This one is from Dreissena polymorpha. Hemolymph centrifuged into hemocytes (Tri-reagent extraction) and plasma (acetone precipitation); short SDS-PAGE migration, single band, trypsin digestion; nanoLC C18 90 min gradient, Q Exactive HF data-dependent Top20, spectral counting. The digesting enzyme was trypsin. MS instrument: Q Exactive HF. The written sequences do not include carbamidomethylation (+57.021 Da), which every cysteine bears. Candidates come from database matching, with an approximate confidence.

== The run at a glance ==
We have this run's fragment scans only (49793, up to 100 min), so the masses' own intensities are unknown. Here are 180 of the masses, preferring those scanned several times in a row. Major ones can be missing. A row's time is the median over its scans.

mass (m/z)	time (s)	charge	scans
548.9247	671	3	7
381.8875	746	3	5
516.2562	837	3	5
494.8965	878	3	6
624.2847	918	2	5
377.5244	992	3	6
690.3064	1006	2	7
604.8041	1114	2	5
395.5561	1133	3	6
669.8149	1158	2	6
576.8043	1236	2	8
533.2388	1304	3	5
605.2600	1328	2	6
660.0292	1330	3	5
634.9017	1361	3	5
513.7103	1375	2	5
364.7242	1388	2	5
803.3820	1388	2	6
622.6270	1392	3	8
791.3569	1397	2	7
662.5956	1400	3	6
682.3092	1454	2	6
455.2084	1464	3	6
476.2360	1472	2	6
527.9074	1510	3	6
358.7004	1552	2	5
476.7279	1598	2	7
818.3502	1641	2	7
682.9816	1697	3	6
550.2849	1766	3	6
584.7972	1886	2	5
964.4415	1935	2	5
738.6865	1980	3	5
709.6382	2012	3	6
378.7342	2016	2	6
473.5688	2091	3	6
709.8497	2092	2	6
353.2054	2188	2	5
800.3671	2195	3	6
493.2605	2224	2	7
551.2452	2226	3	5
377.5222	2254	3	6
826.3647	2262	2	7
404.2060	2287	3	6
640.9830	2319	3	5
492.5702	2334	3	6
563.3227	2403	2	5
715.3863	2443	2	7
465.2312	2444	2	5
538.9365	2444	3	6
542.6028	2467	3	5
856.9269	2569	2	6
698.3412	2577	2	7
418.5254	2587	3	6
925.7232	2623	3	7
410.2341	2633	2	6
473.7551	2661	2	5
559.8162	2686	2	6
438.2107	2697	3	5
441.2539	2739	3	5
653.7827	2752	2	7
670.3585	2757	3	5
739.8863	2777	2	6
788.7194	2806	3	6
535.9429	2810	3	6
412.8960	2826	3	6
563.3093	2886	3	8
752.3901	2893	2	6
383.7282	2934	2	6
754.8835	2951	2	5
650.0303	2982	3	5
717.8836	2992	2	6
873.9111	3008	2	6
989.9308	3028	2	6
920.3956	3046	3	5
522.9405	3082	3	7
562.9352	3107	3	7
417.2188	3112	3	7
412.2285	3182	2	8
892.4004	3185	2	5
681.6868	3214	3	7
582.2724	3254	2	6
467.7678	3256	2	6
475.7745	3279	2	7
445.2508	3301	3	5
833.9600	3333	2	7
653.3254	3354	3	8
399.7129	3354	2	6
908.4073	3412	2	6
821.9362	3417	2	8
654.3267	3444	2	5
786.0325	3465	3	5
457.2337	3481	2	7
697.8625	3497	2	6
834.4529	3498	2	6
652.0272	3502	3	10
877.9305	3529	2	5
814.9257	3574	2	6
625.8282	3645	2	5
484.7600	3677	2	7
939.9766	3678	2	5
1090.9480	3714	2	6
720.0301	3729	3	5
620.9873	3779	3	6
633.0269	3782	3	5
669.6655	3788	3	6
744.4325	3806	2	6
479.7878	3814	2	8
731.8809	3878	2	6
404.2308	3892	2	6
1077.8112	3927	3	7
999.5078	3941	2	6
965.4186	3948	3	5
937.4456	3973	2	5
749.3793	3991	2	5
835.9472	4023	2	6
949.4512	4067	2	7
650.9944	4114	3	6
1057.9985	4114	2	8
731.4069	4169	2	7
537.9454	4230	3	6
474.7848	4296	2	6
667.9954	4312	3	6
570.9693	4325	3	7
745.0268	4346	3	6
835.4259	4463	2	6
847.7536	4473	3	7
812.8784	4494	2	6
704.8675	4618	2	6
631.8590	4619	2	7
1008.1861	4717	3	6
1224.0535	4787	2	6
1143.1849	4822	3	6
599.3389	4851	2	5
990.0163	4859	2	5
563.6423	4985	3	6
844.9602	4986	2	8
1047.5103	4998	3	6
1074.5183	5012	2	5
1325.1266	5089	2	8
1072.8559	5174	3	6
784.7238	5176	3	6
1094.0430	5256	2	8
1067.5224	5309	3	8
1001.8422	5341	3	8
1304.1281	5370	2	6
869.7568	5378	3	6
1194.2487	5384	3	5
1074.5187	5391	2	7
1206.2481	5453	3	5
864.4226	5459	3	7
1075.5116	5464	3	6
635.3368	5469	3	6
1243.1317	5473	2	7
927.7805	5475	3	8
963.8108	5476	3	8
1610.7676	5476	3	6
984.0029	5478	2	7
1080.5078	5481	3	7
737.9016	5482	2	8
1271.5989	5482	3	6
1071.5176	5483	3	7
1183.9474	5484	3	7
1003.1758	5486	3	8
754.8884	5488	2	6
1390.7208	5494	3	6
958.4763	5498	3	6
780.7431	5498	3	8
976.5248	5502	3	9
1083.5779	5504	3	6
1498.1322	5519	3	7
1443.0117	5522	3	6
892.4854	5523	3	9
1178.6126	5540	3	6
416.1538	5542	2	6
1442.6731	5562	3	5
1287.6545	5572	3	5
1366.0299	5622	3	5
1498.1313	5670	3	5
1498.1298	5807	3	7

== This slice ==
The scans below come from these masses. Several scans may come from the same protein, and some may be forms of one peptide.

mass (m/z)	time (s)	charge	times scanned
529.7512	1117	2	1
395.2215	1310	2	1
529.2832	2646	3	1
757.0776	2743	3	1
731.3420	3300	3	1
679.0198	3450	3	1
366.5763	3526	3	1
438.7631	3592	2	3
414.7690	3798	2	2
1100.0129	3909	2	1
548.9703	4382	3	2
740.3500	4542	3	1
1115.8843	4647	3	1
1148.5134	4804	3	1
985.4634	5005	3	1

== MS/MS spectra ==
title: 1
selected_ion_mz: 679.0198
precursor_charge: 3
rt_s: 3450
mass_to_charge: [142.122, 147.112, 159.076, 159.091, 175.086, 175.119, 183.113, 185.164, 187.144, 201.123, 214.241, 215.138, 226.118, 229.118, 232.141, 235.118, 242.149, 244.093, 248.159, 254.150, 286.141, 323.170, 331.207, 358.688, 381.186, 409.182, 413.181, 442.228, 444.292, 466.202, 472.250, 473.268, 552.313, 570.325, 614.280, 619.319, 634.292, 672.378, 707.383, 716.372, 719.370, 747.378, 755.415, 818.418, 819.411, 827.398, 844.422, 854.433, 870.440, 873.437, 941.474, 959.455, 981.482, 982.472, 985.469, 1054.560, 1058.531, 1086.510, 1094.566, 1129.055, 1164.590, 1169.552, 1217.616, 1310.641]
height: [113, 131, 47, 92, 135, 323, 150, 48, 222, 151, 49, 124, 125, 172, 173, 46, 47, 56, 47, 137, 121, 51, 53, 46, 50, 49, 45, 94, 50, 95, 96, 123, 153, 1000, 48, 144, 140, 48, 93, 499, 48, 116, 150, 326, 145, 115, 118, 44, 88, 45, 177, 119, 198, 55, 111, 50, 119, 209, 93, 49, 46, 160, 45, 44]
Proposed sequence: AAEHGPALAYLSFHPPGATK
Est. probability: 99%
Competing matches: none found
Source protein: Cytosol aminopeptidase domain-containing protein (DPMN_170265, A0A9D4DXI0)
Assignments:
147.112 y1
226.118 internal-GPA
248.159 y2
323.170 internal-PPGA
381.186 a4
409.182 b4
466.202 b5
473.268 y5
552.313 y6-18
570.325 y6
634.292 b7
707.383 y7
747.378 b8
818.418 b9
941.474 y9
981.482 b10
1054.560 y10
1094.566 b11
1217.616 y11
1310.641 b13-18

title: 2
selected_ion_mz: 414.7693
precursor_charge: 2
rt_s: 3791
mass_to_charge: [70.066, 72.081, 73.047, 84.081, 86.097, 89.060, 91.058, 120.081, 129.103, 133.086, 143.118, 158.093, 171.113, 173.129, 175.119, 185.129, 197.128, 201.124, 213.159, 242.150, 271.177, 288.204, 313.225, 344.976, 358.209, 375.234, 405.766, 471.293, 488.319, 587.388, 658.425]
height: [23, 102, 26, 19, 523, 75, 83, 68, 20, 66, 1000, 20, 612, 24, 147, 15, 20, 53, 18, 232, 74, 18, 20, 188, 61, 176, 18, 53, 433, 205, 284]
Proposed sequence: GLAVLSLR
Est. probability: 99%
Competing matches: none found
Source protein: DUF885 domain-containing protein (DPMN_139419, A0A9D4G8J4)
Assignments:
72.081 imm. V
86.097 imm. L/I
143.118 a2
158.093 y1-17
171.113 b2
173.129 internal-LS-28
175.119 y1
185.129 internal-LA
201.124 internal-LS
213.159 internal-VL
242.150 b3
271.177 y2-17
288.204 y2
358.209 y3-17
375.234 y3
405.766 precursor-18^2
471.293 y4-17
488.319 y4
587.388 y5
658.425 y6

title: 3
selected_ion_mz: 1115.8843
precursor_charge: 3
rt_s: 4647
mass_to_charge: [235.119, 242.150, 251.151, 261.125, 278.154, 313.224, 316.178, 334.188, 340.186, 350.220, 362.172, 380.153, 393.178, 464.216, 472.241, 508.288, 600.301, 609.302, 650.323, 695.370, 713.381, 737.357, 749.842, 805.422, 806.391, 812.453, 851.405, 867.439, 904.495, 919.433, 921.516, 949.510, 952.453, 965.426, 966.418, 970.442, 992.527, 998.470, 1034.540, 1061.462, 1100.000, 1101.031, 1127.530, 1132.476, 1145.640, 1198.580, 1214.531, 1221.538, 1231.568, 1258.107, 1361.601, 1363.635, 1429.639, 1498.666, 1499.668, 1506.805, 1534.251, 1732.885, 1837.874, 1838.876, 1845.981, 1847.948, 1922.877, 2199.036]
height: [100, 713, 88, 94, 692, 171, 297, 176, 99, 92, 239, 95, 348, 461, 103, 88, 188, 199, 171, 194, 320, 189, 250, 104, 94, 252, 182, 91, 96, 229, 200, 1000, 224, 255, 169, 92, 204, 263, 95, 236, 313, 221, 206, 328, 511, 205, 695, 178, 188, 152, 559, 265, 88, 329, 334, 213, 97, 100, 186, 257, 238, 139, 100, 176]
Proposed sequence: AGLVSGDLVHPVPYTPELHFSEFNSSVADMK picked at isotope +2
Est. probability: 99%
Competing matches: none found
Source protein: Cytosol aminopeptidase domain-containing protein (DPMN_170265, A0A9D4DXI0)
Assignments:
235.119 internal-HP
242.150 b3
251.151 internal-LH
261.125 y2-17
278.154 y2
334.188 internal-VHP
340.186 internal-PEL
350.220 internal-LVH
362.172 internal-PYT
393.178 y3
464.216 y4
600.301 b7
650.323 y6
695.370 b8-18
713.381 b8
737.357 y7
749.842 y13^2
806.391 y14^2
812.453 b9
851.405 y8
919.433 y16^2
921.516 a10
949.510 b10
998.470 y9
1100.000 y19^2
1145.640 b12
1214.531 y11
1258.107 y22-17^2
1361.601 y12
1498.666 y13
1499.668 y13 isotope
1506.805 b15
1732.885 b17
1837.874 y16
1838.876 y16 isotope
1845.981 b18
2199.036 y19

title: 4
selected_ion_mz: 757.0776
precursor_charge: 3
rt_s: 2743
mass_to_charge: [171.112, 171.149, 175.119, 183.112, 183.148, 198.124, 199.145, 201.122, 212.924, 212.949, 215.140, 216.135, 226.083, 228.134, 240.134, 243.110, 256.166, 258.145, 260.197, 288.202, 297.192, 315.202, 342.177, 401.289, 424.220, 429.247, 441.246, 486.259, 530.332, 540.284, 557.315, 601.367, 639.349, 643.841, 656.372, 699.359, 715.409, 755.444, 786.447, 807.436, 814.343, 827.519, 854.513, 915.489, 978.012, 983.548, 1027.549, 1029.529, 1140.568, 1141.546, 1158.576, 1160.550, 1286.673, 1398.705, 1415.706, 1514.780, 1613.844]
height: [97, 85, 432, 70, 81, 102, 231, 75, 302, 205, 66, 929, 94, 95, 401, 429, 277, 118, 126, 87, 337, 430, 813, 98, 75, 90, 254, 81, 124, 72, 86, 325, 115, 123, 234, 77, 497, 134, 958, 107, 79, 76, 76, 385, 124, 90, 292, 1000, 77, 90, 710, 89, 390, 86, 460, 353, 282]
Proposed sequence: SKVNQVVVEKENEANAELLR
Est. probability: 99%
Competing matches: none found
Source protein: Sushi domain-containing protein (DPMN_063410, A0A9D4CBD6)
Assignments:
171.149 internal-VV-28
175.119 y1
198.124 b2-18
199.145 internal-VV
216.135 b2
228.134 internal-QV
240.134 internal-EK-18
243.110 internal-NQ
258.145 internal-EK
288.202 y2
297.192 b3-18
315.202 b3
342.177 internal-VNQ
401.289 y3
429.247 b4
441.246 internal-VNQV
486.259 internal-VEKE
530.332 y4
540.284 b5-17
601.367 y5
639.349 b6-17
643.841 y11^2
656.372 b6
699.359 y12-18^2
715.409 y6
755.444 b7
786.447 y7
807.436 y14^2
854.513 b8
915.489 y8
978.012 y17^2
983.548 b9
1027.549 y18^2
1029.529 y9
1140.568 y10-18
1141.546 y10-17
1158.576 y10
1286.673 y11
1398.705 y12-17
1415.706 y12
1514.780 y13
1613.844 y14

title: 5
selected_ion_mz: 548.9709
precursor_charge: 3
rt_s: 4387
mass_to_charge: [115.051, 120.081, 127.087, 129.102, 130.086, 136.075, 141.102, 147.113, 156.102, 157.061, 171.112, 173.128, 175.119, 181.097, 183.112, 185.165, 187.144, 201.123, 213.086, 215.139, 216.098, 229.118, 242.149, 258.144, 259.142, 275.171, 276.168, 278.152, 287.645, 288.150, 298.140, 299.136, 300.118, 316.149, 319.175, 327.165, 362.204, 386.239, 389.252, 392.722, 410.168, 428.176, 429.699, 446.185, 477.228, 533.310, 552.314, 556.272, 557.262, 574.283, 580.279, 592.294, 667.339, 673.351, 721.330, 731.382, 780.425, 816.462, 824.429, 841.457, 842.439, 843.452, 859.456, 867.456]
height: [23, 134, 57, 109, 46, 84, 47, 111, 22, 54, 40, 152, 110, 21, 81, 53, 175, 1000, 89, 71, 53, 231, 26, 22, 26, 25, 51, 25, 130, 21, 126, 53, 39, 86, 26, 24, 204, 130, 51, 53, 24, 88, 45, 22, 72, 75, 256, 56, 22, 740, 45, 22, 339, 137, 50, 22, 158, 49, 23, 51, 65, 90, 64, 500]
Proposed sequence: no reliable match

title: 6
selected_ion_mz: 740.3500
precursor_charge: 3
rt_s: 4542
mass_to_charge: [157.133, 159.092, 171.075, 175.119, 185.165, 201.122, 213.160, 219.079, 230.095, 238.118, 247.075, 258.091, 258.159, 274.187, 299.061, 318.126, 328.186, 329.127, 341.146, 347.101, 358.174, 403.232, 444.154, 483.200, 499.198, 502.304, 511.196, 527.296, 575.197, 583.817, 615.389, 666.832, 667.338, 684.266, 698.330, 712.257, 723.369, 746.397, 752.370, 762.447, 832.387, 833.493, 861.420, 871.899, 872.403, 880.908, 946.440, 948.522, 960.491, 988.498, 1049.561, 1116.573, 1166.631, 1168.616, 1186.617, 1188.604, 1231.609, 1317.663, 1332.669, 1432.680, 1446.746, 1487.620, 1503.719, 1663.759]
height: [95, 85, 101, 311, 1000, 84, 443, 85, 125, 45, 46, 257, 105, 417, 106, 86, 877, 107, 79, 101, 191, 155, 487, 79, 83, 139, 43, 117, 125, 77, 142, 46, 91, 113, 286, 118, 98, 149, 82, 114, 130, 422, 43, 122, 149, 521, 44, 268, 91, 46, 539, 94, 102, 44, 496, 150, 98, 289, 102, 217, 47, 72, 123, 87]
Proposed sequence: IVDMPCADMHTDAFLVEVR
Est. probability: 99%
Competing matches: none found
Source protein: Cytosol aminopeptidase domain-containing protein (DPMN_170265, A0A9D4DXI0)
Assignments:
175.119 y1
185.165 a2
213.160 b2
219.079 internal-DM-28
230.095 internal-PC-28
247.075 internal-DM
258.091 internal-PC
274.187 y2
328.186 b3
329.127 internal-PCA
347.101 internal-CAD
403.232 y3
444.154 internal-PCAD
502.304 y4
575.197 internal-PCADM
615.389 y5
712.257 internal-PCADMH
752.370 y13^2
762.447 y6
832.387 y14^2
833.493 y7
871.899 y15-18^2
872.403 y15-17^2
880.908 y15^2
946.440 y16^2
948.522 y8
1049.561 y9
1168.616 y10-18
1186.617 y10
1317.663 y11
1432.680 y12
1503.719 y13
1663.759 y14

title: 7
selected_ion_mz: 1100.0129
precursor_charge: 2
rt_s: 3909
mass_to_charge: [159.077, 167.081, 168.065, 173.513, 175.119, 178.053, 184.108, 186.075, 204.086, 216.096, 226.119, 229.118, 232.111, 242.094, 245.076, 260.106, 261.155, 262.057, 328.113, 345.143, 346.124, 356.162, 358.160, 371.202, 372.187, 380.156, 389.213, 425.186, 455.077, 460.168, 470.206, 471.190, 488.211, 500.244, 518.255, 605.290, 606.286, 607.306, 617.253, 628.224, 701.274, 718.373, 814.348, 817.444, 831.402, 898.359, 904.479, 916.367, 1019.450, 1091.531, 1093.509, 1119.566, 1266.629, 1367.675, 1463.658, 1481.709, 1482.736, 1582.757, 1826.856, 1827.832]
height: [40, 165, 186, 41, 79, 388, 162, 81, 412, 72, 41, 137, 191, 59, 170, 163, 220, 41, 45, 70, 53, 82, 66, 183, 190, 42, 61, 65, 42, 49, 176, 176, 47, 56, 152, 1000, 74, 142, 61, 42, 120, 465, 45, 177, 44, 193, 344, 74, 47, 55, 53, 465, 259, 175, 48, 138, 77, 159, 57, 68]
Proposed sequence: QMLDETNTFSQSVISEQNK
Est. probability: 99%
Competing matches: none found
Source protein: Sushi domain-containing protein (DPMN_063410, A0A9D4CBD6)
Assignments:
216.096 internal-TN
229.118 internal-LD
232.111 a2
242.094 b2-18
245.076 internal-DE
260.106 b2
261.155 y2
328.113 internal-DET-18
345.143 internal-ETN
346.124 internal-DET
356.162 b3-17
358.160 internal-LDE
371.202 y3-18
372.187 y3-17
389.213 y3
460.168 internal-DETN
470.206 b4-18
471.190 b4-17
488.211 b4
500.244 y4-18
518.255 y4
605.290 y5
617.253 b5
701.274 b6-17
718.373 y6
814.348 b7-18
817.444 y7
904.479 y8
916.367 b8-17
1119.566 y10
1266.629 y11
1367.675 y12
1463.658 b13-18
1481.709 y13
1582.757 y14
1826.856 y16

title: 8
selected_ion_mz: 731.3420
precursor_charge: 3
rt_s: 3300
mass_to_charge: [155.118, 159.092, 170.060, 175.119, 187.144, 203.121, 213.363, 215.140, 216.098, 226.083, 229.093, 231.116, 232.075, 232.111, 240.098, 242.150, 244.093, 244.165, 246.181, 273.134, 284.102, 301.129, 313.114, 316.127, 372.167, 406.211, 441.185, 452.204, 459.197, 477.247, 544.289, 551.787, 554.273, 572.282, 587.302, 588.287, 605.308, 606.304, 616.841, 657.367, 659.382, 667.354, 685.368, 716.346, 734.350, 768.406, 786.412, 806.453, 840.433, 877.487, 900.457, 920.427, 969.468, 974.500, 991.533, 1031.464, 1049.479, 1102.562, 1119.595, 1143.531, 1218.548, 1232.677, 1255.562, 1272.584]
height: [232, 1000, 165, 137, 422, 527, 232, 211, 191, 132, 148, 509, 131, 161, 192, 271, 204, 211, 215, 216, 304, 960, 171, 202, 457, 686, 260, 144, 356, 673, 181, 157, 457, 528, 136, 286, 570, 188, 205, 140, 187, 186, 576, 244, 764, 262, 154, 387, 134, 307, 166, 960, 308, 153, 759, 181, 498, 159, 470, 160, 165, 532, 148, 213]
Proposed sequence: YHASILTNNEEWEQACVK
Est. probability: 99%
Competing matches: none found
Source protein: Cytosol aminopeptidase domain-containing protein (DPMN_170265, A0A9D4DXI0)
Assignments:
159.092 imm. W
187.144 internal-LT-28
215.140 internal-LT
216.098 internal-TN
226.083 internal-NE-18
229.093 internal-NN
232.075 internal-AC
244.093 internal-NE
246.181 y2
273.134 a2
301.129 b2
316.127 internal-EW
372.167 b3
406.211 y3
441.185 b4-18
452.204 y7-17^2
459.197 b4
477.247 y4
544.289 a5
554.273 b5-18
572.282 b5
605.308 y5
657.367 a6
667.354 b6-18
685.368 b6
716.346 y6-18
734.350 y6
768.406 b7-18
786.412 b7
900.457 b8
920.427 y7
1031.464 y8-18
1049.479 y8
1143.531 b10
1255.562 b11-17
1272.584 b11

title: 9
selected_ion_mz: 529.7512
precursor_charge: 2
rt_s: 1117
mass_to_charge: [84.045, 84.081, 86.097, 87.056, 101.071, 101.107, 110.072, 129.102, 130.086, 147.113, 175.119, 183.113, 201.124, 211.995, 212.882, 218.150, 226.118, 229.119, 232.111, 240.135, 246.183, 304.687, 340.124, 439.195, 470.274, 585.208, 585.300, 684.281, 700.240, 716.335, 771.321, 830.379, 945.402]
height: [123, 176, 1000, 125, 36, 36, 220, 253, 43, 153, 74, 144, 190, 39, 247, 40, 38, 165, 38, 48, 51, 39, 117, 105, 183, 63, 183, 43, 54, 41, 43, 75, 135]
Proposed sequence: LDNMDSHVK
Est. probability: 99%
Competing matches: none found
Source protein: a variant or close relative of C1q domain-containing protein (DPMN_184295, A0A9D4DKK9)
Assignments:
84.081 imm. K-17
86.097 imm. L/I
87.056 imm. N
101.107 imm. K
110.072 imm. H
129.102 y1-18
130.086 y1-17
147.113 y1
201.124 a2
229.119 b2
246.183 y2
340.124 internal-DSH
439.195 internal-DSHV
470.274 y4
585.300 y5
716.335 y6
830.379 y7
945.402 y8

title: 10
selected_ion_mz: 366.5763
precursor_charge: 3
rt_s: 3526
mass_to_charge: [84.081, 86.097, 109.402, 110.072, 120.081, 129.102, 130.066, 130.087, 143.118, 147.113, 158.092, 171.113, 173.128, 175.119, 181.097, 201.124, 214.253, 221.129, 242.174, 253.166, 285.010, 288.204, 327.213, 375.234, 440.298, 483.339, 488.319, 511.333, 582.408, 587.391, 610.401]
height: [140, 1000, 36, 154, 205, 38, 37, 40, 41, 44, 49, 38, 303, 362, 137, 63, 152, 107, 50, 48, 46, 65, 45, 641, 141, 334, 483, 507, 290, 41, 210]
Relative to scan 2, the neutral mass is about 269.18 Da heavier. Shared peaks include that scan's y1, y2, y3, y4 and y5. Moved by the same mass: scan 2's b2 to 440.298 (b4 here), b3 to 511.333 (b5 here).
Proposed sequence: LRGLAVLSLR
Est. probability: 99%
Competing matches: none found
Source protein: DUF885 domain-containing protein (DPMN_139419, A0A9D4G8J4)
Assignments:
86.097 imm. L/I
143.118 internal-GL-28
158.092 y1-17
171.113 internal-GL
173.128 internal-LS-28
175.119 y1
201.124 internal-LS
253.166 b2-17
288.204 y2
327.213 b3
375.234 y3
440.298 b4
483.339 a5
488.319 y4
511.333 b5
582.408 a6
587.391 y5
610.401 b6

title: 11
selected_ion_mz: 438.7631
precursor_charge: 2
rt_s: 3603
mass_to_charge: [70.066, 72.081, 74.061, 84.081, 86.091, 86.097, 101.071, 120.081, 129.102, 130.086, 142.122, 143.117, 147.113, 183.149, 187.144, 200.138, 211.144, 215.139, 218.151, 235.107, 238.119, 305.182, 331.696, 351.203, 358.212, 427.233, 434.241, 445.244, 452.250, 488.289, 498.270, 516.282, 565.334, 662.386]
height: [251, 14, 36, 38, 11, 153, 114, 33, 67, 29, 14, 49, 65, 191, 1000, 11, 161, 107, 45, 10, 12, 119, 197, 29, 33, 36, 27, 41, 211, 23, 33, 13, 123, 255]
Proposed sequence: TLPLFSAK
Est. probability: 99%
Competing matches: none found
Source protein: Cytosol aminopeptidase domain-containing protein (DPMN_170265, A0A9D4DXI0)
Assignments:
70.066 imm. P
74.061 a1
84.081 imm. K-17
86.097 imm. L/I
120.081 imm. F
129.102 y1-18
130.086 y1-17
147.113 y1
183.149 internal-LP-28
187.144 a2
200.138 y2-18
211.144 internal-LP
215.139 b2
218.151 y2
235.107 internal-FS
305.182 y3
331.696 y6^2
358.212 internal-PLF
434.241 y4-18
445.244 internal-PLFS
452.250 y4
516.282 internal-PLFSA
565.334 y5
662.386 y6

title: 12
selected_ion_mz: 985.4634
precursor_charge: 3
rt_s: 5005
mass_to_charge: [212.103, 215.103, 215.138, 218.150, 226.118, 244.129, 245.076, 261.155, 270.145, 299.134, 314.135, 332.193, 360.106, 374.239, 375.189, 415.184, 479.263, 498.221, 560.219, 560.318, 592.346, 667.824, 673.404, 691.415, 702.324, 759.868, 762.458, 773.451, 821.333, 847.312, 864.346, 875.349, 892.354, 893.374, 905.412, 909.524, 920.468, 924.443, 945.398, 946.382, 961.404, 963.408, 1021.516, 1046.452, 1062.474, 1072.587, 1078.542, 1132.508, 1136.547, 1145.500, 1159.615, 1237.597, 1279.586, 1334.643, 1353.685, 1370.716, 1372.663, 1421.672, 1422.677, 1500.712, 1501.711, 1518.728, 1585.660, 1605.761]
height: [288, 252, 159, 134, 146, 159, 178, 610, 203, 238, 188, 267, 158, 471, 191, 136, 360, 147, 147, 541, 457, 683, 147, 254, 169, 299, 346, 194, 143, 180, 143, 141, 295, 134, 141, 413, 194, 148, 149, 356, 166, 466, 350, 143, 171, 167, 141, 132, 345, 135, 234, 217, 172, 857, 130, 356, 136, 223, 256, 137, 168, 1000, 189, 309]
Proposed sequence: VDEDTFNAAVSSLSPSPTDTCSLWLNK
Est. probability: 99%
Competing matches: none found
Source protein: Cytosol aminopeptidase domain-containing protein (DPMN_170265, A0A9D4DXI0)
Assignments:
215.103 b2
244.129 y2-17
245.076 internal-DE
261.155 y2
314.135 internal-PTD
360.106 internal-DED
374.239 y3
375.189 internal-SSLS
415.184 internal-PTDT
498.221 internal-PSPTD
560.219 b5
560.318 y4
667.824 y11^2
673.404 y5
759.868 y13^2
821.333 b7
875.349 b8-17
920.468 y7
945.398 b9-18
946.382 b9-17
963.408 b9
1021.516 y8
1062.474 b10
1136.547 y9
1237.597 y10
1334.643 y11
1421.672 y12
1422.677 y12 isotope
1500.712 y13-18
1501.711 y13-17
1518.728 y13
1605.761 y14

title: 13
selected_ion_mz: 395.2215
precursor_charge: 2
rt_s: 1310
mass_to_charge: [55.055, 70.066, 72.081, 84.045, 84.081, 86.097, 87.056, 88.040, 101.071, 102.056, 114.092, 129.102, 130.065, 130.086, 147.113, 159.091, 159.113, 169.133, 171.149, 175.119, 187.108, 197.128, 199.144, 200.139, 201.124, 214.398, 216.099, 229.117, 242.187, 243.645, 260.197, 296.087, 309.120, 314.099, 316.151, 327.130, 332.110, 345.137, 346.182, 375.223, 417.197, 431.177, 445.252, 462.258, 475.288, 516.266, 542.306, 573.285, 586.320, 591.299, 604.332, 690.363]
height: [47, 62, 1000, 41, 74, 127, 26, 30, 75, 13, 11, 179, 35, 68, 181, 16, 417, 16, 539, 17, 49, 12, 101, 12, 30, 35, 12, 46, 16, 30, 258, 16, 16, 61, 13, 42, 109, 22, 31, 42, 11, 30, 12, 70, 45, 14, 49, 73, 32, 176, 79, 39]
Proposed sequence: none found

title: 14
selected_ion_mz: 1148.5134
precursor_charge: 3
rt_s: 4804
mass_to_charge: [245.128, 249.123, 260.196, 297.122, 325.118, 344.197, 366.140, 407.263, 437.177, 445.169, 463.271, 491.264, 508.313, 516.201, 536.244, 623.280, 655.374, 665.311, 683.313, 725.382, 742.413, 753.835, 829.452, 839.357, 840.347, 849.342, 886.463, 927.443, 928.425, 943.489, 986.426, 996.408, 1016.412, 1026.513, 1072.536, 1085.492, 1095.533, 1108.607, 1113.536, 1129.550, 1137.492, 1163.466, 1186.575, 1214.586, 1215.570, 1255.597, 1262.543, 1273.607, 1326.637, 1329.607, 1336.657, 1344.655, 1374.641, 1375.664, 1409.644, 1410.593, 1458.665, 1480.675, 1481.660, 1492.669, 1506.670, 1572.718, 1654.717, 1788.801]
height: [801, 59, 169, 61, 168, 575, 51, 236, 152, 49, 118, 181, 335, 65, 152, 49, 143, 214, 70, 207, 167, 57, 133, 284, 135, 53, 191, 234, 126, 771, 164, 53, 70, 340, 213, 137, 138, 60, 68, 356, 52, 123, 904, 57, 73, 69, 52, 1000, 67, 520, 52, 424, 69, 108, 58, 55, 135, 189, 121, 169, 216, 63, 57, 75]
Proposed sequence: no confident match

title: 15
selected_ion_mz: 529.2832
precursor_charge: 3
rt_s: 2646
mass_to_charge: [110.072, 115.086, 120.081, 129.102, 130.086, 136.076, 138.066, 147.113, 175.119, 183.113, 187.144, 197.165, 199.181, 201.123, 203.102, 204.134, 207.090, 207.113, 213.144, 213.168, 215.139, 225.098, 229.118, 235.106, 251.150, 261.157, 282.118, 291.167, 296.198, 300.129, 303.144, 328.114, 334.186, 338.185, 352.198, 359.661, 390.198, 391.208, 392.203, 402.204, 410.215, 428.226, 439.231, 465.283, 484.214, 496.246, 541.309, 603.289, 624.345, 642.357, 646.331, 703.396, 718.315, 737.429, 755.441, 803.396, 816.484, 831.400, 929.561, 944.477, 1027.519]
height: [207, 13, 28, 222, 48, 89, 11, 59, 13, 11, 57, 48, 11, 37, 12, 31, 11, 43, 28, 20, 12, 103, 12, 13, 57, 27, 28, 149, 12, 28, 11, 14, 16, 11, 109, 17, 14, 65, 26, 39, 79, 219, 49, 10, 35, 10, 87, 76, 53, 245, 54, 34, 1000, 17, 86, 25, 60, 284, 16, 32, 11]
Proposed sequence: AYRPDDIITLHSGK
Est. probability: 99%
Competing matches: none found
Source protein: Cytosol aminopeptidase domain-containing protein (DPMN_170265, A0A9D4DXI0)
Assignments:
110.072 imm. H
129.102 y1-18
130.086 y1-17
136.076 imm. Y
147.113 y1
187.144 internal-IT-28
201.123 internal-DI-28
204.134 y2
207.090 internal-HS-18
207.113 a2
215.139 internal-IT
225.098 internal-HS
229.118 internal-DI
235.106 b2
251.150 internal-LH
282.118 internal-HSG
291.167 y3
328.114 internal-PDD
334.186 internal-TLH-18
338.185 internal-LHS
352.198 internal-TLH
359.661 b6^2
391.208 b3
410.215 y4-18
428.226 y4
439.231 internal-TLHS
465.283 internal-ITLH
484.214 internal-RPDD
541.309 y5
603.289 b5
624.345 y6-18
642.357 y6
718.315 b6
737.429 y7-18
755.441 y7
831.400 b7
944.477 b8
1027.519 b9-18

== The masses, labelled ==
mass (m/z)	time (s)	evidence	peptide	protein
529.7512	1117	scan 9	LDNMDSHVK	a variant or close relative of C1q domain-containing protein (A0A9D4DKK9)
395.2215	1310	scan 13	unlabelled	-
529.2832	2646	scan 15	AYRPDDIITLHSGK	Cytosol aminopeptidase domain-containing protein (A0A9D4DXI0)
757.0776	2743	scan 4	SKVNQVVVEKENEANAELLR	Sushi domain-containing protein (A0A9D4CBD6)
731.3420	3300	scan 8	YHASILTNNEEWEQACVK	Cytosol aminopeptidase domain-containing protein (A0A9D4DXI0)
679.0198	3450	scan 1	AAEHGPALAYLSFHPPGATK	Cytosol aminopeptidase domain-containing protein (A0A9D4DXI0)
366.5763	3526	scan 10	LRGLAVLSLR	DUF885 domain-containing protein (A0A9D4G8J4)
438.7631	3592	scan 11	TLPLFSAK	Cytosol aminopeptidase domain-containing protein (A0A9D4DXI0)
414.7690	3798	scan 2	GLAVLSLR	DUF885 domain-containing protein (A0A9D4G8J4)
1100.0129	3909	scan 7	QMLDETNTFSQSVISEQNK	Sushi domain-containing protein (A0A9D4CBD6)
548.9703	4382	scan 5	unlabelled	-
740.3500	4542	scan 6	IVDMPCADMHTDAFLVEVR	Cytosol aminopeptidase domain-containing protein (A0A9D4DXI0)
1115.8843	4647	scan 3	AGLVSGDLVHPVPYTPELHFSEFNSSVADMK picked at isotope +2	Cytosol aminopeptidase domain-containing protein (A0A9D4DXI0)
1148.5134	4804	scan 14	unlabelled	-
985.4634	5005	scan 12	VDEDTFNAAVSSLSPSPTDTCSLWLNK	Cytosol aminopeptidase domain-containing protein (A0A9D4DXI0)

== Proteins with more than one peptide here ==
- Scans 1, 3, 6, 8, 11, 12 and 15: 7 peptides of Cytosol aminopeptidase domain-containing protein (DPMN_170265, A0A9D4DXI0). These scans cover residues 46-72, 128-135, 180-198, 230-249, 317-330 and 378-426 of its 503 residues.
- Scans 2 and 10: 2 peptides of DUF885 domain-containing protein (DPMN_139419, A0A9D4G8J4). These scans cover residues 221-230 of its 1042 residues.
- Scans 4 and 7: 2 peptides of Sushi domain-containing protein (DPMN_063410, A0A9D4CBD6). These scans cover residues 121-140 and 177-195 of its 411 residues.